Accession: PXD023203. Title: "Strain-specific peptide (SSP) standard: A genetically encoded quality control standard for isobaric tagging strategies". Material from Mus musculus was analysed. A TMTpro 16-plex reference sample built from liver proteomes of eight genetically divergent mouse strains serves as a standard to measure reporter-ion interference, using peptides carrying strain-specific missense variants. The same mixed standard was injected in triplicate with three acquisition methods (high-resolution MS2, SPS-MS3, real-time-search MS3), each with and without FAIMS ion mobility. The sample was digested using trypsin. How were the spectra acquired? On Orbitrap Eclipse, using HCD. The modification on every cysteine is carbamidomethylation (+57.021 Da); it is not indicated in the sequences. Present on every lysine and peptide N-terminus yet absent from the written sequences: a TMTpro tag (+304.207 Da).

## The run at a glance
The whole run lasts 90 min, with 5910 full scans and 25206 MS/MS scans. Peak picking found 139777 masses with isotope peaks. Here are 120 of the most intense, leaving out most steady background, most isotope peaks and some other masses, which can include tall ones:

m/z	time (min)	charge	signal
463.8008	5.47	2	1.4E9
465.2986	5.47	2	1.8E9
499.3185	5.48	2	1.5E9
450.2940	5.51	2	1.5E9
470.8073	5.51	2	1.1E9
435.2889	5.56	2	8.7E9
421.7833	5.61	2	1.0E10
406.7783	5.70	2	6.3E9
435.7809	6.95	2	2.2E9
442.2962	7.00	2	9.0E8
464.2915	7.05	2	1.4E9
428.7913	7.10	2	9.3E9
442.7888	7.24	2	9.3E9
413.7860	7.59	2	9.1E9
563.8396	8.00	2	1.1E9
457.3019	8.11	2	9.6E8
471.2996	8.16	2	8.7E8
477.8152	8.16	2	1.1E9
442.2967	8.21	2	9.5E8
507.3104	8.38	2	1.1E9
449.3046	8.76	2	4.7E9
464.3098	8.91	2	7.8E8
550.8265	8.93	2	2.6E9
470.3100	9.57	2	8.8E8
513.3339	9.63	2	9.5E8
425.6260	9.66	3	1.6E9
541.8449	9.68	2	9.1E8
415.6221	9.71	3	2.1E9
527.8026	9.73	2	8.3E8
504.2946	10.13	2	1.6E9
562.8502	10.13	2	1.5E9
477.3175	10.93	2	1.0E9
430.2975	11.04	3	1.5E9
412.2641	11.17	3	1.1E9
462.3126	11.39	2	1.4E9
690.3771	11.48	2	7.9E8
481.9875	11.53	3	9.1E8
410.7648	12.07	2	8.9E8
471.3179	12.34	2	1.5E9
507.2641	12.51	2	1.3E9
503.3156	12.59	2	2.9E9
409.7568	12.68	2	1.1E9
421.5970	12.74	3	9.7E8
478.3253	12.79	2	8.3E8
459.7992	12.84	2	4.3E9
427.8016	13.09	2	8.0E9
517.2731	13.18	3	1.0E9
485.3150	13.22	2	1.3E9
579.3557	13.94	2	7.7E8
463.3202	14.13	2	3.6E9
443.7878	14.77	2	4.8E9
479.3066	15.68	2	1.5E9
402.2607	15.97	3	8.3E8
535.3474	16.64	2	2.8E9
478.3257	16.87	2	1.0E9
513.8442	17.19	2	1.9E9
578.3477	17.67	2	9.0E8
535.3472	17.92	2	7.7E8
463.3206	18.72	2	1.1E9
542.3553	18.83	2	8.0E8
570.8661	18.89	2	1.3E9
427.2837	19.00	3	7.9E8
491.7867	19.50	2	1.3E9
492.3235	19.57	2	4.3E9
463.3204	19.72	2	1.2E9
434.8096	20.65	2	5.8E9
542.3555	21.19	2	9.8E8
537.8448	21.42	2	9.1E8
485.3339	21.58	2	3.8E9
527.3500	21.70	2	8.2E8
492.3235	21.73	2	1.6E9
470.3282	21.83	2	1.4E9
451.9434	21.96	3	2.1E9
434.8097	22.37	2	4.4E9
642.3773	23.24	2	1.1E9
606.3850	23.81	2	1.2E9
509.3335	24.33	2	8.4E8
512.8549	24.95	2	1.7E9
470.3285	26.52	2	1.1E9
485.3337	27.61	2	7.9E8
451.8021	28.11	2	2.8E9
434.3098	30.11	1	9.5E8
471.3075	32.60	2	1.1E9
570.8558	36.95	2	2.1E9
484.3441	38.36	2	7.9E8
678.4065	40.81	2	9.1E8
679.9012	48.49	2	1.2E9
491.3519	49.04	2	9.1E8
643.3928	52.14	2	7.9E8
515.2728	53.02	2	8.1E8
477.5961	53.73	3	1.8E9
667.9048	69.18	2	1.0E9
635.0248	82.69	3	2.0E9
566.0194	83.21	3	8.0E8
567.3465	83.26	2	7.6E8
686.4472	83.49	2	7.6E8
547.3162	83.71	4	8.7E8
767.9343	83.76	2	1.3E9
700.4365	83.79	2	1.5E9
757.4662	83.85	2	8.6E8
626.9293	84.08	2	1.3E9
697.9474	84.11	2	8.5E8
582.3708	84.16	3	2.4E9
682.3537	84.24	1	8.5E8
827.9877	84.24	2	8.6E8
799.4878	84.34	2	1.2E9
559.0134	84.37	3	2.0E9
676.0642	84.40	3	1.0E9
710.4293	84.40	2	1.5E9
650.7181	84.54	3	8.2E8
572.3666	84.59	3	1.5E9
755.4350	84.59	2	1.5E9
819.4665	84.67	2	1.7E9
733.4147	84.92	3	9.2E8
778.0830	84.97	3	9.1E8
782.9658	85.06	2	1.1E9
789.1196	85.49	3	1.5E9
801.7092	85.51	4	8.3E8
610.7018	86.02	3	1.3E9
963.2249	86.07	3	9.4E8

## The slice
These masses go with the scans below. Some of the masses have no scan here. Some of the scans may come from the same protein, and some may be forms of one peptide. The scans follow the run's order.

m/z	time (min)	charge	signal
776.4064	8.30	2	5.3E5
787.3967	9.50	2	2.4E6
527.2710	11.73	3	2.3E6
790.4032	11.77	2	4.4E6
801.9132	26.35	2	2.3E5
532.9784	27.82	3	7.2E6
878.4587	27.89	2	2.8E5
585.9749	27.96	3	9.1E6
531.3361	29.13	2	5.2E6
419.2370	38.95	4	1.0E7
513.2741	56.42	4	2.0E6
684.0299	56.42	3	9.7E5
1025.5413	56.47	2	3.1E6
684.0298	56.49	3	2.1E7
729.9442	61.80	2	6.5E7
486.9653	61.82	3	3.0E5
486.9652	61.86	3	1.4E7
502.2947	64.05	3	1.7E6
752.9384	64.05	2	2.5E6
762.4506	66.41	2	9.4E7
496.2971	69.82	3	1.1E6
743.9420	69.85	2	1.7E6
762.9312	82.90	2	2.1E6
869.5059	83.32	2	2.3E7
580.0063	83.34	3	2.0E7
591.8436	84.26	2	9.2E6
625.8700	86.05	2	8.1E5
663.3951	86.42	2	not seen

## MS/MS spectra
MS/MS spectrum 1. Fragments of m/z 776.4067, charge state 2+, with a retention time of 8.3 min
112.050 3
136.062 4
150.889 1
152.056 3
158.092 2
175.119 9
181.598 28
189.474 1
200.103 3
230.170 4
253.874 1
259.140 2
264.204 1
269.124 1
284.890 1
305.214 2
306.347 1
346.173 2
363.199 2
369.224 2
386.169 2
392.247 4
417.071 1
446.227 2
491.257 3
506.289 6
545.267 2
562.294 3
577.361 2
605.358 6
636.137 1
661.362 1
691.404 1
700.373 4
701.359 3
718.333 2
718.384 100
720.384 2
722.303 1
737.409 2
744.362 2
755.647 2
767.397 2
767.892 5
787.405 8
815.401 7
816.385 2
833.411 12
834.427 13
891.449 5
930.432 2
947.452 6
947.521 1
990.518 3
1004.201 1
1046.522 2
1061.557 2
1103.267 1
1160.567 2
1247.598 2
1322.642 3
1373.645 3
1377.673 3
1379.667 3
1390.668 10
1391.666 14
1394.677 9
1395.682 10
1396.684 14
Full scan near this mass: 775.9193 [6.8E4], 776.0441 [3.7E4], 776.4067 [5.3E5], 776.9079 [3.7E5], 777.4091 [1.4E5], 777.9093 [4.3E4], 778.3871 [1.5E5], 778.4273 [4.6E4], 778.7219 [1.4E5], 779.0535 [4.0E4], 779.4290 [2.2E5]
Rank 1: SNVNDGVAQSTR
Confidence: confident
Source protein: Triosephosphate isomerase (Tpi1, P17751)
Fragment assignments: 175.119 y1, 363.199 y3, 491.257 y4, 562.294 y5, 661.362 y6, 718.384 y7, 833.411 y8, 947.452 y9, 1046.522 y10, 1160.567 y11, 392.247 b1, 506.289 b2, 605.358 b3, 834.427 b5, 891.449 b6, 990.518 b7, 1061.557 b8, 158.092 y1-NH3, 259.140 y2-NH3, 346.173 y3-NH3, 545.267 y5-NH3, 700.373 y7-H2O, 701.359 y7-NH3, 815.401 y8-H2O, 930.432 y9-NH3, 577.361 a3, 767.397 parent-H2O(2+), 767.892 parent-NH3(2+), 200.103 int(AQ), 386.169 int(VNDG), 305.214 intact tag

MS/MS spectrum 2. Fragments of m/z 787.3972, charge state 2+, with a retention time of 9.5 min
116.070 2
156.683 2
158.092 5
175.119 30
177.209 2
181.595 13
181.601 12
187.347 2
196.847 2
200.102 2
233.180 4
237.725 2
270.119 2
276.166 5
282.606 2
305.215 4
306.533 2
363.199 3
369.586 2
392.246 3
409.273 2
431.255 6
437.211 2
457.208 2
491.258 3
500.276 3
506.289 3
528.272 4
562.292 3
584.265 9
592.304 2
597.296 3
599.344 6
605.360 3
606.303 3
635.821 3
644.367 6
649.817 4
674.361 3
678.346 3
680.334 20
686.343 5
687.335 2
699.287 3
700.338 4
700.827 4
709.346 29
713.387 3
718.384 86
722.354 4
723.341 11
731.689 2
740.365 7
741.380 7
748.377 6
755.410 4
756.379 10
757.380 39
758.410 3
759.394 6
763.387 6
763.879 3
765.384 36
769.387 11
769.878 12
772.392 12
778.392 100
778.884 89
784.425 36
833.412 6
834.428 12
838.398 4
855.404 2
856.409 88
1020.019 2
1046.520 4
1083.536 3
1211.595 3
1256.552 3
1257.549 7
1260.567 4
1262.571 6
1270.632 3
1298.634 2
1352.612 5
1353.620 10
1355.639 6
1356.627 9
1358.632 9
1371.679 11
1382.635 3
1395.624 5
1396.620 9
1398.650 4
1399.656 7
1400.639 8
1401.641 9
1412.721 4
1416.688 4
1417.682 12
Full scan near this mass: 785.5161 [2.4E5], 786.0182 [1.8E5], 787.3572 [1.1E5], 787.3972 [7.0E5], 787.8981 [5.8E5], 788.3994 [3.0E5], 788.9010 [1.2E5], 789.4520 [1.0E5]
Rank 1: unknown

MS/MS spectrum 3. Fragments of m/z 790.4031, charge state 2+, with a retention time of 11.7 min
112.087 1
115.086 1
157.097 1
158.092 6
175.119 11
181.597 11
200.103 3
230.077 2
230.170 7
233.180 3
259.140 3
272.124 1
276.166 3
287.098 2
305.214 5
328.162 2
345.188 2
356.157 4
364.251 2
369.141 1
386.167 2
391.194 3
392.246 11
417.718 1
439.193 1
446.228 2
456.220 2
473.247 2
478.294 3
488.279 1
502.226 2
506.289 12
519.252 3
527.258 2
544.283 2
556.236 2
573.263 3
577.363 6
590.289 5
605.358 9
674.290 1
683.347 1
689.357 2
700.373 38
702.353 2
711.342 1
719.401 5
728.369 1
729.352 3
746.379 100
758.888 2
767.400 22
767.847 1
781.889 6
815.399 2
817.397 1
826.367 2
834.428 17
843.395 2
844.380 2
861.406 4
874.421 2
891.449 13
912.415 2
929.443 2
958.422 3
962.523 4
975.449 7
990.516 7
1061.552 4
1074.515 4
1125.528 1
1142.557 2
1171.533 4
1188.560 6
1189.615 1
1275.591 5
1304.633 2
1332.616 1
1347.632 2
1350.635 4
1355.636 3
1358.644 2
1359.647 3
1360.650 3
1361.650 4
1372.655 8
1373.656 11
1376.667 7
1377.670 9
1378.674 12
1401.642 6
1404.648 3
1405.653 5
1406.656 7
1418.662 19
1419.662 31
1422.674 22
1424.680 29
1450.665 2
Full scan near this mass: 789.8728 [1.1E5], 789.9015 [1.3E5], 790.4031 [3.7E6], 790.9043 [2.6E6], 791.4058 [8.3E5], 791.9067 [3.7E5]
Relative to scan 1, the neutral mass is about 27.99 Da heavier. Shared peaks include scan 1's b1, b2, b3, b5, b6, b7, b8 and y1. Shifted by that mass: scan 1's y3 to 391.194, y4 to 519.252, y5 to 590.289, y6 to 689.357, y7 to 746.379.
Rank 1: SNVNDGVAQS[Formyl]TR
Confidence: probable
Source protein: Triosephosphate isomerase (Tpi1, P17751)
Fragment assignments: 175.119 y1, 276.166 y2, 391.194 y3, 519.252 y4, 590.289 y5, 689.357 y6, 746.379 y7, 861.406 y8, 975.449 y9, 1074.515 y10, 1188.560 y11, 392.246 b1, 506.289 b2, 605.358 b3, 719.401 b4, 834.428 b5, 891.449 b6, 990.516 b7, 1061.552 b8, 1189.615 b9, 1304.633 b10, 158.092 y1-NH3, 259.140 y2-NH3, 502.226 y4-NH3, 573.263 y5-NH3, 728.369 y7-H2O, 729.352 y7-NH3, 843.395 y8-H2O, 844.380 y8-NH3, 958.422 y9-NH3, 1171.533 y11-NH3, 488.279 b2-H2O, 817.397 b5-NH3, 874.421 b6-NH3, 364.251 a1, 478.294 a2, 577.363 a3, 962.523 a7, 781.889 parent-NH3(2+), 157.097 int(GV), 200.103 int(AQ), 230.077 int(ND), 272.124 int(DGV), 287.098 int(NDG), 328.162 int(NVN), 386.167 int(VNDG), 112.087 imm. R-NH3, 305.214 intact tag

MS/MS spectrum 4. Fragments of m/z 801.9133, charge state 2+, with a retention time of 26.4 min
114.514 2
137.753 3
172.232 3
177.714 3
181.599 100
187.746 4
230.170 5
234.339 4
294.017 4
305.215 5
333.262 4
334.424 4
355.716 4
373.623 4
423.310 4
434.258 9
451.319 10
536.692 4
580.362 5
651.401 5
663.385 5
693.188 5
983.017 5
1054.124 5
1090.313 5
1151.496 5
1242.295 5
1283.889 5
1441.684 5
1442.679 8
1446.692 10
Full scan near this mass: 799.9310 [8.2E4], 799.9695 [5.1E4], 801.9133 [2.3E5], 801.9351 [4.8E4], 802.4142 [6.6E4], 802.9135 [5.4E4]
Rank 1: no confident match

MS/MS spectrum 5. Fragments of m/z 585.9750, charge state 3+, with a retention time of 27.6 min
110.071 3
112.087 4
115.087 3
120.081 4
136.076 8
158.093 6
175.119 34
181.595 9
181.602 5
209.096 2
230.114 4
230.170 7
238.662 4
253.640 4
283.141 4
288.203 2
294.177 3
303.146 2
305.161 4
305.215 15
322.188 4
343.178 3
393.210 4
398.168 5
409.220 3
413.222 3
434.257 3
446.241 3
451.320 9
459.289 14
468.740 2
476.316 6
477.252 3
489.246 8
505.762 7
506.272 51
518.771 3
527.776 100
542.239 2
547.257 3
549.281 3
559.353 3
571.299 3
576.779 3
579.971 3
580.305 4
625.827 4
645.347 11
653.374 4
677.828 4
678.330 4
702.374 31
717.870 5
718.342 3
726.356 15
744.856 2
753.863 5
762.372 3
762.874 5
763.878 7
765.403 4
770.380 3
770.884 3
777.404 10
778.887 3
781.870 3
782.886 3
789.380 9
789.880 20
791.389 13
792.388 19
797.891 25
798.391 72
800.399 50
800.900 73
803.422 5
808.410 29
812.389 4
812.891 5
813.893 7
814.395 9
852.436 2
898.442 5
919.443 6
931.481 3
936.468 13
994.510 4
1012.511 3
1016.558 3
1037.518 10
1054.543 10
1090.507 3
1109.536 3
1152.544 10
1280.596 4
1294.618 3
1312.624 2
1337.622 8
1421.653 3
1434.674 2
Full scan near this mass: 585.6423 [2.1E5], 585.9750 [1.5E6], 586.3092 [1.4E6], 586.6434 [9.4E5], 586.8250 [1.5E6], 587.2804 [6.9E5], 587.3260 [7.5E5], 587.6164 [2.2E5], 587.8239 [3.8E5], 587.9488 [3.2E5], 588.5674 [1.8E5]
Rank 1: PGQDTQYRPSFR
Confidence: confident
Source protein: Dimethylglycine dehydrogenase, mitochondrial (Dmgdh, Q9DBT9)
Fragment assignments: 175.119 y1, 322.188 y2, 409.220 y3, 506.272 y4, 253.640 y4(2+), 413.222 y6(2+), 477.252 y7(2+), 1054.543 y8, 527.776 y8(2+), 677.828 y11(2+), 459.289 b2, 702.374 b4, 803.422 b5, 931.481 b6, 625.827 b8(2+), 717.870 b10(2+), 158.093 y1-NH3, 305.161 y2-NH3, 489.246 y4-NH3, 645.347 y5-NH3, 808.410 y6-NH3, 936.468 y7-NH3, 468.740 y7-NH3(2+), 1037.518 y8-NH3, 518.771 y8-H2O(2+), 1152.544 y9-NH3, 576.779 y9-NH3(2+), 1280.596 y10-NH3, 1337.622 y11-NH3, 782.886 b11-NH3(2+), 559.353 a3, 579.971 parent-H2O(3+), 580.305 parent-NH3(3+), 230.114 int(TQ), 549.281 int(TQYR), 112.087 imm. R-NH3, 120.081 imm. F, 136.076 imm. Y, 305.215 intact tag, 678.330 y11(2+) 13C

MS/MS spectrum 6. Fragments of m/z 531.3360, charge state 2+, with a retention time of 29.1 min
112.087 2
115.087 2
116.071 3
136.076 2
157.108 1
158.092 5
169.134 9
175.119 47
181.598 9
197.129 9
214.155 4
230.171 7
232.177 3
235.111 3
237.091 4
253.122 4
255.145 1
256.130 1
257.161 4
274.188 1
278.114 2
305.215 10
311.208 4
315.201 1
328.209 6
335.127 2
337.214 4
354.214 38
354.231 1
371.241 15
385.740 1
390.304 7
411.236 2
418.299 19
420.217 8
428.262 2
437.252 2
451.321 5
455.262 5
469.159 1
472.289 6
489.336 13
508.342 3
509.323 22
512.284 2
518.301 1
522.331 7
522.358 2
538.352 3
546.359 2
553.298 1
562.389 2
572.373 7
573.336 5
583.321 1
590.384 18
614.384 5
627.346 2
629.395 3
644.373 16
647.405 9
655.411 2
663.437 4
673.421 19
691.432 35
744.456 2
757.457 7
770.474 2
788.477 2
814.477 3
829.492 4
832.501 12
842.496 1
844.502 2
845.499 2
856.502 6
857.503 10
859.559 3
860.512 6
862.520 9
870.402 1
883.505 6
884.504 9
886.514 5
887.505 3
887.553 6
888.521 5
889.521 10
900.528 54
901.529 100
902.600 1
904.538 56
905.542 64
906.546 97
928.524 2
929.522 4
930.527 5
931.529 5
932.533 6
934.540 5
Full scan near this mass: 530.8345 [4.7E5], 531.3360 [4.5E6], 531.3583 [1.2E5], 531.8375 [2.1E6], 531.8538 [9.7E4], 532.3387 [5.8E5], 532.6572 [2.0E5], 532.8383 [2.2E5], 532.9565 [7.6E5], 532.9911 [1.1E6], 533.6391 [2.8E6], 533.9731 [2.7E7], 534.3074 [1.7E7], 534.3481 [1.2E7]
Rank 1: LATTPVR
Confidence: confident
Source protein: Dimethylglycine dehydrogenase, mitochondrial (Dmgdh, Q9DBT9)
Fragment assignments: 175.119 y1, 274.188 y2, 371.241 y3, 472.289 y4, 573.336 y5, 644.373 y6, 418.299 b1, 489.336 b2, 590.384 b3, 691.432 b4, 788.477 b5, 887.553 b6, 157.108 y1-H2O, 158.092 y1-NH3, 257.161 y2-NH3, 354.214 y3-NH3, 455.262 y4-NH3, 627.346 y6-NH3, 572.373 b3-H2O, 673.421 b4-H2O, 770.474 b5-H2O, 390.304 a1, 562.389 a3, 663.437 a4, 859.559 a6, 522.331 parent-H2O(2+), 112.087 imm. R-NH3, 305.215 intact tag

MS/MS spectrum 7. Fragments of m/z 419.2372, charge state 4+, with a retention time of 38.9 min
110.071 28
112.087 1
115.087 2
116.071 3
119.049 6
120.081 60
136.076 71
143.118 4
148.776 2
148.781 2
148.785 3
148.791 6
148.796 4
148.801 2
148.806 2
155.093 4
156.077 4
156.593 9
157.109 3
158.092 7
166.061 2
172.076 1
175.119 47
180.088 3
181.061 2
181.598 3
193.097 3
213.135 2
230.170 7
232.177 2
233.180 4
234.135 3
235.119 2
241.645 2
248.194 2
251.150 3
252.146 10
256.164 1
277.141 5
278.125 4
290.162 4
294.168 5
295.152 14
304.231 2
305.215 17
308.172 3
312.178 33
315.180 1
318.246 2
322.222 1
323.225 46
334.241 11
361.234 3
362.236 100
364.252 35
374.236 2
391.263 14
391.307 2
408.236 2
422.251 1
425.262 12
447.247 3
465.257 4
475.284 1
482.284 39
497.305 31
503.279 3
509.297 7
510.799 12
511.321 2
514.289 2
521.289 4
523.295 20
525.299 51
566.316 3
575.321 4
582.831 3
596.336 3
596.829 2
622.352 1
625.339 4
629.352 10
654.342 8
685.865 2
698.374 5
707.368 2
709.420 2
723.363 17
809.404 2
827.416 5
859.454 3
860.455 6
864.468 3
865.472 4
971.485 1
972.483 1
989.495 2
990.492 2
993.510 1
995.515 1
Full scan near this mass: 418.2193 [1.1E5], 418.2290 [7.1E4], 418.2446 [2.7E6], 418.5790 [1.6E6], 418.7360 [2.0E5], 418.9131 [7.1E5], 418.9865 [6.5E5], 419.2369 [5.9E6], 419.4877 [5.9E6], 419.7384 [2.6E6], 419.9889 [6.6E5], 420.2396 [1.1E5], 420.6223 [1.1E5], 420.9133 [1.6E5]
Rank 1: no confident match

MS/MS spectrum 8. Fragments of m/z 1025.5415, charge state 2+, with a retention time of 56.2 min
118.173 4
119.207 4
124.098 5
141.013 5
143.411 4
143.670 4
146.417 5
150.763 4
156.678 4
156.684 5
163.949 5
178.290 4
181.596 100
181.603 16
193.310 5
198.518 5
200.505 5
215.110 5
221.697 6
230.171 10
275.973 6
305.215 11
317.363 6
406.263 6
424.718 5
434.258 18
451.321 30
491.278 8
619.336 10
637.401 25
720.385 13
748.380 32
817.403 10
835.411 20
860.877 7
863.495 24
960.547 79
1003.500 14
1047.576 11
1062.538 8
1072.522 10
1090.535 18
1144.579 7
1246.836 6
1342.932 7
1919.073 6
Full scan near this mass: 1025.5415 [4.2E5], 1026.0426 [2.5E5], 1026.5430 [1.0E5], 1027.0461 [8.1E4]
Rank 1: EGQESPASPPEWK
Confidence: confident
Source protein: Dimethylglycine dehydrogenase, mitochondrial (Dmgdh, Q9DBT9)
Fragment assignments: 451.321 y1, 637.401 y2, 863.495 y4, 960.547 y5, 1047.576 y6, 434.258 b1, 491.278 b2, 619.336 b3, 748.380 b4, 835.411 b5, 1003.500 b7, 1090.535 b8, 817.403 b5-H2O, 1072.522 b8-H2O, 406.263 a1, 720.385 a4, 1062.538 a8, 305.215 intact tag

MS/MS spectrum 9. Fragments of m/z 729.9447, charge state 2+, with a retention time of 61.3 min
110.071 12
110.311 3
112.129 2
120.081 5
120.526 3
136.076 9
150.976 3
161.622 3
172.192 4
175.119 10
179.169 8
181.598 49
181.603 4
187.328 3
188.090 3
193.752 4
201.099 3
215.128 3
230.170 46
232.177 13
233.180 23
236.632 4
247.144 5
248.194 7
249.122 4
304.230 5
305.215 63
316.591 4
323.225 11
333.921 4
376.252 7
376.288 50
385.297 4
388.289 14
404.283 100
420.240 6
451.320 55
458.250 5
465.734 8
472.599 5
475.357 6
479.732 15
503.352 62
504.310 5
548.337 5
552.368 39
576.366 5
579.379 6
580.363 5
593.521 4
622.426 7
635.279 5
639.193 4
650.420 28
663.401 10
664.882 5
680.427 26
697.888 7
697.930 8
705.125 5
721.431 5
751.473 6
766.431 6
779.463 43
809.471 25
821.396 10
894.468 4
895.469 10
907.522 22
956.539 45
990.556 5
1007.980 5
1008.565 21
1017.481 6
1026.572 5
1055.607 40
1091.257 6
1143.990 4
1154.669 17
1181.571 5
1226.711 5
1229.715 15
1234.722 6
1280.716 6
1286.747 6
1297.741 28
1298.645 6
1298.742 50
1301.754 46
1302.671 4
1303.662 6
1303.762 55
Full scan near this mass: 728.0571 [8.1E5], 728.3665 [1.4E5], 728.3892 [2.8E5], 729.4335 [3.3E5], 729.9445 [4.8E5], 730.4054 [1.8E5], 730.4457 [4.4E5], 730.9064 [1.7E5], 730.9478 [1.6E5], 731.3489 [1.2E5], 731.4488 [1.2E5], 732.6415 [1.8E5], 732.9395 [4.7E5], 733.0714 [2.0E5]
Rank 1: VVFEQTK
Confidence: confident
Source protein: Triosephosphate isomerase (Tpi1, P17751)
Fragment assignments: 451.320 y1, 552.368 y2, 680.427 y3, 809.471 y4, 956.539 y5, 1055.607 y6, 404.283 b1, 503.352 b2, 650.420 b3, 779.463 b4, 907.522 b5, 1008.565 b6, 663.401 y3-NH3, 990.556 b6-H2O, 376.288 a1, 475.357 a2, 622.426 a3, 751.473 a4, 721.431 parent-NH3(2+), 247.144 int(VF), 120.081 imm. F, 305.215 intact tag

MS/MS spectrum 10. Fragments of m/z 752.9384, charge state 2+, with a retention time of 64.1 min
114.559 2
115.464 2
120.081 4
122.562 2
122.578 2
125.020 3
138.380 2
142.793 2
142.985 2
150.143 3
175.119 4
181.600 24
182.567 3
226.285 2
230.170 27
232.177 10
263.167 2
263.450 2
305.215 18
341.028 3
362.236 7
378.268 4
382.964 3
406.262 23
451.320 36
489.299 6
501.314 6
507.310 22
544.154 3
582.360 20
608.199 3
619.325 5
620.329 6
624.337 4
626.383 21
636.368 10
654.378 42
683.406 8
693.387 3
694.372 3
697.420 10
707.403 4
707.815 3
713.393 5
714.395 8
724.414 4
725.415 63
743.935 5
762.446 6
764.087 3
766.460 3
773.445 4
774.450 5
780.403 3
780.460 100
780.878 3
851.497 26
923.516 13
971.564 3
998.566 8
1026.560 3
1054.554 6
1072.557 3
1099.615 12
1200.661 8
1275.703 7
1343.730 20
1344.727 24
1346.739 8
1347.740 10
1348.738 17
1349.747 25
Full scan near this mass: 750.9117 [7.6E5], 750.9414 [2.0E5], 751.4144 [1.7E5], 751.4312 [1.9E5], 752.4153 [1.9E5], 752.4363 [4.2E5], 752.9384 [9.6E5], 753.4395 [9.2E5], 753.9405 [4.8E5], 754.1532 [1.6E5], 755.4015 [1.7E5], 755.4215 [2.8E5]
Rank 1: TTFAPTMK
Confidence: confident
Source protein: ATP-binding cassette sub-family A member 6 (Abca6, Q8K441)
Fragment assignments: 451.320 y1, 582.360 y2, 683.406 y3, 780.460 y4, 851.497 y5, 998.566 y6, 1099.615 y7, 406.262 b1, 507.310 b2, 654.378 b3, 725.415 b4, 923.516 b6, 1054.554 b7, 762.446 y4-H2O, 489.299 b2-H2O, 636.368 b3-H2O, 707.403 b4-H2O, 378.268 a1, 626.383 a3, 697.420 a4, 1026.560 a7, 743.935 parent-H2O(2+), 120.081 imm. F, 305.215 intact tag

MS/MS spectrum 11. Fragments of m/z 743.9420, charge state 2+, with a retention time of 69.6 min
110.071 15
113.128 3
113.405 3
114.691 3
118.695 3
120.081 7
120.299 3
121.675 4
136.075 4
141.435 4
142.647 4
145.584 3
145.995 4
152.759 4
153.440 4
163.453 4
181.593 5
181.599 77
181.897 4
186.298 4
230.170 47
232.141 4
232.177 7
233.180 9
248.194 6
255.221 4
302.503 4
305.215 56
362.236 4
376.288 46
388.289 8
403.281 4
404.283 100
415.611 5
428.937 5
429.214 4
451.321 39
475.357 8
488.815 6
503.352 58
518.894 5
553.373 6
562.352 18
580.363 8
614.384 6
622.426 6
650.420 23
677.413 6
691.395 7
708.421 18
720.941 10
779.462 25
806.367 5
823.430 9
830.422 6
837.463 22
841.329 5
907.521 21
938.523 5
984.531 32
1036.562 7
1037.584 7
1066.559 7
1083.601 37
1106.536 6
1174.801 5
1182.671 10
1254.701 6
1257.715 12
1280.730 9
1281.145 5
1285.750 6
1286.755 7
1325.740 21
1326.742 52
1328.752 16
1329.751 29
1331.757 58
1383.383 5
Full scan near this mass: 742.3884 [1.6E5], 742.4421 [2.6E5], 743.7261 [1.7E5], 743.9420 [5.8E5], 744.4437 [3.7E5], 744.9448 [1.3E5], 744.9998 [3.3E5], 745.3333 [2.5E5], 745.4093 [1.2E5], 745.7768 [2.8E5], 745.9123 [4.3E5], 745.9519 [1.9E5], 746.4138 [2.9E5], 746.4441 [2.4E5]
Compared with scan 9, the neutral mass is about 27.99 Da heavier. Shared peaks include that scan's b1, b2, b3, b4, b5 and y1. Shifted by that mass: scan 9's b6 to 1036.562, y2 to 580.363, y3 to 708.421, y4 to 837.463, y5 to 984.531.
Rank 1: VVFEQT[Formyl]K
Confidence: probable
Source protein: Triosephosphate isomerase (Tpi1, P17751)
Fragment assignments: 451.321 y1, 580.363 y2, 708.421 y3, 837.463 y4, 984.531 y5, 1083.601 y6, 404.283 b1, 503.352 b2, 650.420 b3, 779.462 b4, 907.521 b5, 1036.562 b6, 562.352 y2-H2O, 691.395 y3-NH3, 376.288 a1, 475.357 a2, 622.426 a3, 120.081 imm. F, 305.215 intact tag

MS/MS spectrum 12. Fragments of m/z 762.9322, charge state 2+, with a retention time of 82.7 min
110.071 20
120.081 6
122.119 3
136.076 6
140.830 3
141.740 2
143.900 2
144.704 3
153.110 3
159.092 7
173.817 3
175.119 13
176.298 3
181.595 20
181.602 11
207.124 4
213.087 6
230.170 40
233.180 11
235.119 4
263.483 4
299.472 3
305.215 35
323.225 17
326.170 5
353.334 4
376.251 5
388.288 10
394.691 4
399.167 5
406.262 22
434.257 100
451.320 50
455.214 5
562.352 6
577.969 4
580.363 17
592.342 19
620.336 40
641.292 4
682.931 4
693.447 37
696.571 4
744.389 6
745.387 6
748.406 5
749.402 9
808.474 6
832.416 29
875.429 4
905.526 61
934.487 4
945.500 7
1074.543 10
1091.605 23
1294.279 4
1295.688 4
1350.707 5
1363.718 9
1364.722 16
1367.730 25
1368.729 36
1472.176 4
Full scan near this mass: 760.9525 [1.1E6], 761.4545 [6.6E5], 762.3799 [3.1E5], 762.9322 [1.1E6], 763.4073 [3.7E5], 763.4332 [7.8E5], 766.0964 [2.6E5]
Rank 1: EWPDLEK
Confidence: confident
Source protein: 2-amino-3-carboxymuconate-6-semialdehyde decarboxylase (Acmsd, Q8R519)
Fragment assignments: 451.320 y1, 580.363 y2, 693.447 y3, 808.474 y4, 905.526 y5, 1091.605 y6, 434.257 b1, 620.336 b2, 832.416 b4, 945.500 b5, 1074.543 b6, 562.352 y2-H2O, 406.262 a1, 592.342 a2, 213.087 int(PD), 326.170 int(PDL), 399.167 int(WPD), 455.214 int(PDLE), 159.092 imm. W, 305.215 intact tag

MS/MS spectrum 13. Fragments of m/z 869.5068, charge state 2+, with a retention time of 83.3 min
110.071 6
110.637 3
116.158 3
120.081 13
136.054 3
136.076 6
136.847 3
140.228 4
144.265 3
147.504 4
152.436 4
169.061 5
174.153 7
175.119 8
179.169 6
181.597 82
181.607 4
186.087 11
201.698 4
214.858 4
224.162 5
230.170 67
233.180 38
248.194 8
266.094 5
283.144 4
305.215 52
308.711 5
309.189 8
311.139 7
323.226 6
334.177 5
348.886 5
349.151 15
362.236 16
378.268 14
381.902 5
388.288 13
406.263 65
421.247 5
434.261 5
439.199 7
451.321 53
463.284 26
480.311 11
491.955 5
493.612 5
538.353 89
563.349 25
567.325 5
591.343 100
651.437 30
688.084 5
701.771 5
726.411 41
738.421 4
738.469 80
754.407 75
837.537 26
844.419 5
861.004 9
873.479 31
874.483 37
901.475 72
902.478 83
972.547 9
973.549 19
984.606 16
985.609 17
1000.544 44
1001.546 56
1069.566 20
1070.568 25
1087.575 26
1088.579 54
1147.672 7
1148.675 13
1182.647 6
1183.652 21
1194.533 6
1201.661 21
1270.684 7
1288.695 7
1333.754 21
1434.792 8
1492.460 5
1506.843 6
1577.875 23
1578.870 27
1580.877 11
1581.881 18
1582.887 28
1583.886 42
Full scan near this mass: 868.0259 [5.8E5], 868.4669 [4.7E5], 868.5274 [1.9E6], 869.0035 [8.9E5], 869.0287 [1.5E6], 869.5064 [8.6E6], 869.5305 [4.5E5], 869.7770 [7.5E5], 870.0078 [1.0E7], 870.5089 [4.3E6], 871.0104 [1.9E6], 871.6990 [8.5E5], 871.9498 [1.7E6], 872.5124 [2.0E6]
Rank 1: TGQYFVSISK
Confidence: confident
Source protein: N-acetyltransferase family 8 member 2 (Nat8f2, Q8CHQ9)
Fragment assignments: 451.321 y1, 538.353 y2, 651.437 y3, 738.469 y4, 837.537 y5, 984.606 y6, 1147.672 y7, 406.263 b1, 463.284 b2, 591.343 b3, 754.407 b4, 901.475 b5, 1000.544 b6, 1087.575 b7, 1069.566 b7-H2O, 1182.647 b8-H2O, 378.268 a1, 563.349 a3, 726.411 a4, 873.479 a5, 972.547 a6, 186.087 int(GQ), 283.144 int(YF-CO), 311.139 int(YF), 334.177 int(FVS), 349.151 int(GQY), 439.199 int(QYF), 120.081 imm. F, 136.076 imm. Y, 305.215 intact tag, 985.609 y6 13C, 1001.546 b6 13C, 1070.568 b7-H2O 13C

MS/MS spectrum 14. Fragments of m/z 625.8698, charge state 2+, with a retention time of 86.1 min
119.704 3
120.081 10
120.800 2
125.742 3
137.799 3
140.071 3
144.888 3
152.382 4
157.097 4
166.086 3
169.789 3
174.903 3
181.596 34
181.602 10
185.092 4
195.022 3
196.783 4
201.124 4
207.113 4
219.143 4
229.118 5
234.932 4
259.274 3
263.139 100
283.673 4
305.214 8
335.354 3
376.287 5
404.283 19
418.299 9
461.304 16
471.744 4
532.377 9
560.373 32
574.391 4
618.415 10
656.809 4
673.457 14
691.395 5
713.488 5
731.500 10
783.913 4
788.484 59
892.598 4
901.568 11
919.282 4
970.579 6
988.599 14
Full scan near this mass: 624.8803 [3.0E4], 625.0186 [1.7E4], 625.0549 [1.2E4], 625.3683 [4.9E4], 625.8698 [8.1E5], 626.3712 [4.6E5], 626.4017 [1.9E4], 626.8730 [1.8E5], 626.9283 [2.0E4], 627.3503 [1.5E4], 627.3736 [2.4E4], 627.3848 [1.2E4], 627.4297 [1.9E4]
Rank 1: VGVIDLSPF
Confidence: confident
Source protein: Dimethylglycine dehydrogenase, mitochondrial (Dmgdh, Q9DBT9)
Fragment assignments: 166.086 y1, 263.139 y2, 404.283 b1, 461.304 b2, 560.373 b3, 673.457 b4, 788.484 b5, 901.568 b6, 988.599 b7, 376.287 a1, 532.377 a3, 157.097 int(GV), 185.092 int(SP), 201.124 int(LS), 229.118 int(ID), 120.081 imm. F, 305.214 intact tag

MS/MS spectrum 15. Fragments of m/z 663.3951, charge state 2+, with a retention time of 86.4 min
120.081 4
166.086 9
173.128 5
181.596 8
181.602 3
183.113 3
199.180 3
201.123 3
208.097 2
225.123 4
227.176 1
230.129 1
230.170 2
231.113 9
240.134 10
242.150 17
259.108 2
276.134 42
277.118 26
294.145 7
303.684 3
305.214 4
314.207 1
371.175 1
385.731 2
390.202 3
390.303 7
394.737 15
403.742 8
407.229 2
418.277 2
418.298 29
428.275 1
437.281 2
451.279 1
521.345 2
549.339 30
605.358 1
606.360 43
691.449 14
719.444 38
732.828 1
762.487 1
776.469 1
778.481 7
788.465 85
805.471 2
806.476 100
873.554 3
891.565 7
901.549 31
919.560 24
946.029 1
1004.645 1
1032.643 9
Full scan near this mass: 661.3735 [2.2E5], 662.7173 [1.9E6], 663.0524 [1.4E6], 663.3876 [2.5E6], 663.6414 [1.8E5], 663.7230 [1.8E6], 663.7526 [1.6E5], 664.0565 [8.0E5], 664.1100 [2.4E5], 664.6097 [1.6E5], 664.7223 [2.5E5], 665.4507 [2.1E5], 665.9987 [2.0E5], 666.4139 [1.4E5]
Rank 1: LMGLSILQF
Confidence: confident
Source protein: N-acetyltransferase family 8 member 2 (Nat8f2, Q8CHQ9)
Fragment assignments: 166.086 y1, 294.145 y2, 407.229 y3, 418.298 b1, 549.339 b2, 606.360 b3, 719.444 b4, 806.476 b5, 919.560 b6, 1032.643 b7, 276.134 y2-H2O, 277.118 y2-NH3, 390.202 y3-NH3, 788.465 b5-H2O, 901.549 b6-H2O, 390.303 a1, 521.345 a2, 691.449 a4, 778.481 a5, 891.565 a6, 1004.645 a7, 173.128 int(LS-CO), 183.113 int(LS-H2O), 199.180 int(IL-CO), 201.123 int(LS), 227.176 int(IL), 242.150 int(LQ), 314.207 int(LSI), 120.081 imm. F, 305.214 intact tag

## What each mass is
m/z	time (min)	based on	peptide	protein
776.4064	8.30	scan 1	SNVNDGVAQSTR	Tpi1
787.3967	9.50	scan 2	unknown	-
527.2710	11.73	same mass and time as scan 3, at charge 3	SNVNDGVAQS[Formyl]TR	Tpi1
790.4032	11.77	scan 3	SNVNDGVAQS[Formyl]TR	Tpi1
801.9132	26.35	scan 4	unknown	-
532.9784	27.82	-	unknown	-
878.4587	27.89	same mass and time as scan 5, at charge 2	PGQDTQYRPSFR	Dmgdh
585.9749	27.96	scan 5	PGQDTQYRPSFR	Dmgdh
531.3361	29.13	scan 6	LATTPVR	Dmgdh
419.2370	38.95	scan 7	unknown	-
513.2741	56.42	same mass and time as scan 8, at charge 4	EGQESPASPPEWK	Dmgdh
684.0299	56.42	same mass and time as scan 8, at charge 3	EGQESPASPPEWK	Dmgdh
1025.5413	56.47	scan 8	EGQESPASPPEWK	Dmgdh
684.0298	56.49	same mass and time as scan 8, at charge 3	EGQESPASPPEWK	Dmgdh
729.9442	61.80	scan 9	VVFEQTK	Tpi1
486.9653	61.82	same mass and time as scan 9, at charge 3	VVFEQTK	Tpi1
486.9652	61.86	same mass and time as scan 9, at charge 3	VVFEQTK	Tpi1
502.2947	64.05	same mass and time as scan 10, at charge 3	TTFAPTMK	Abca6
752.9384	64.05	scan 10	TTFAPTMK	Abca6
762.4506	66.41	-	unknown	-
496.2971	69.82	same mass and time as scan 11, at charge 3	VVFEQT[Formyl]K	Tpi1
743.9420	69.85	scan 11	VVFEQT[Formyl]K	Tpi1
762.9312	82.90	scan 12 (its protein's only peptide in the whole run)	EWPDLEK	Acmsd (rests on one peptide)
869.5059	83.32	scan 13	TGQYFVSISK	Nat8f2
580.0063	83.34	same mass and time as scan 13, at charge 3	TGQYFVSISK	Nat8f2
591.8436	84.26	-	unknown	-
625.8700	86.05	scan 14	VGVIDLSPF	Dmgdh
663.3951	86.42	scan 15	LMGLSILQF	Nat8f2

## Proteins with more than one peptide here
- Scans 1, 3, 9 and 11: 2 peptides of Triosephosphate isomerase (Tpi1, P17751). These scans cover residues 143-149 and 195-206 of its 249 residues.
- Scans 5, 6, 8 and 14: 4 peptides of Dimethylglycine dehydrogenase, mitochondrial (Dmgdh, Q9DBT9). These scans cover residues 28-40, 130-136, 492-503 and 522-530 of its 869 residues.
- Scans 13 and 15: 2 peptides of N-acetyltransferase family 8 member 2 (Nat8f2, Q8CHQ9). These scans cover residues 195-204 and 206-214 of its 238 residues.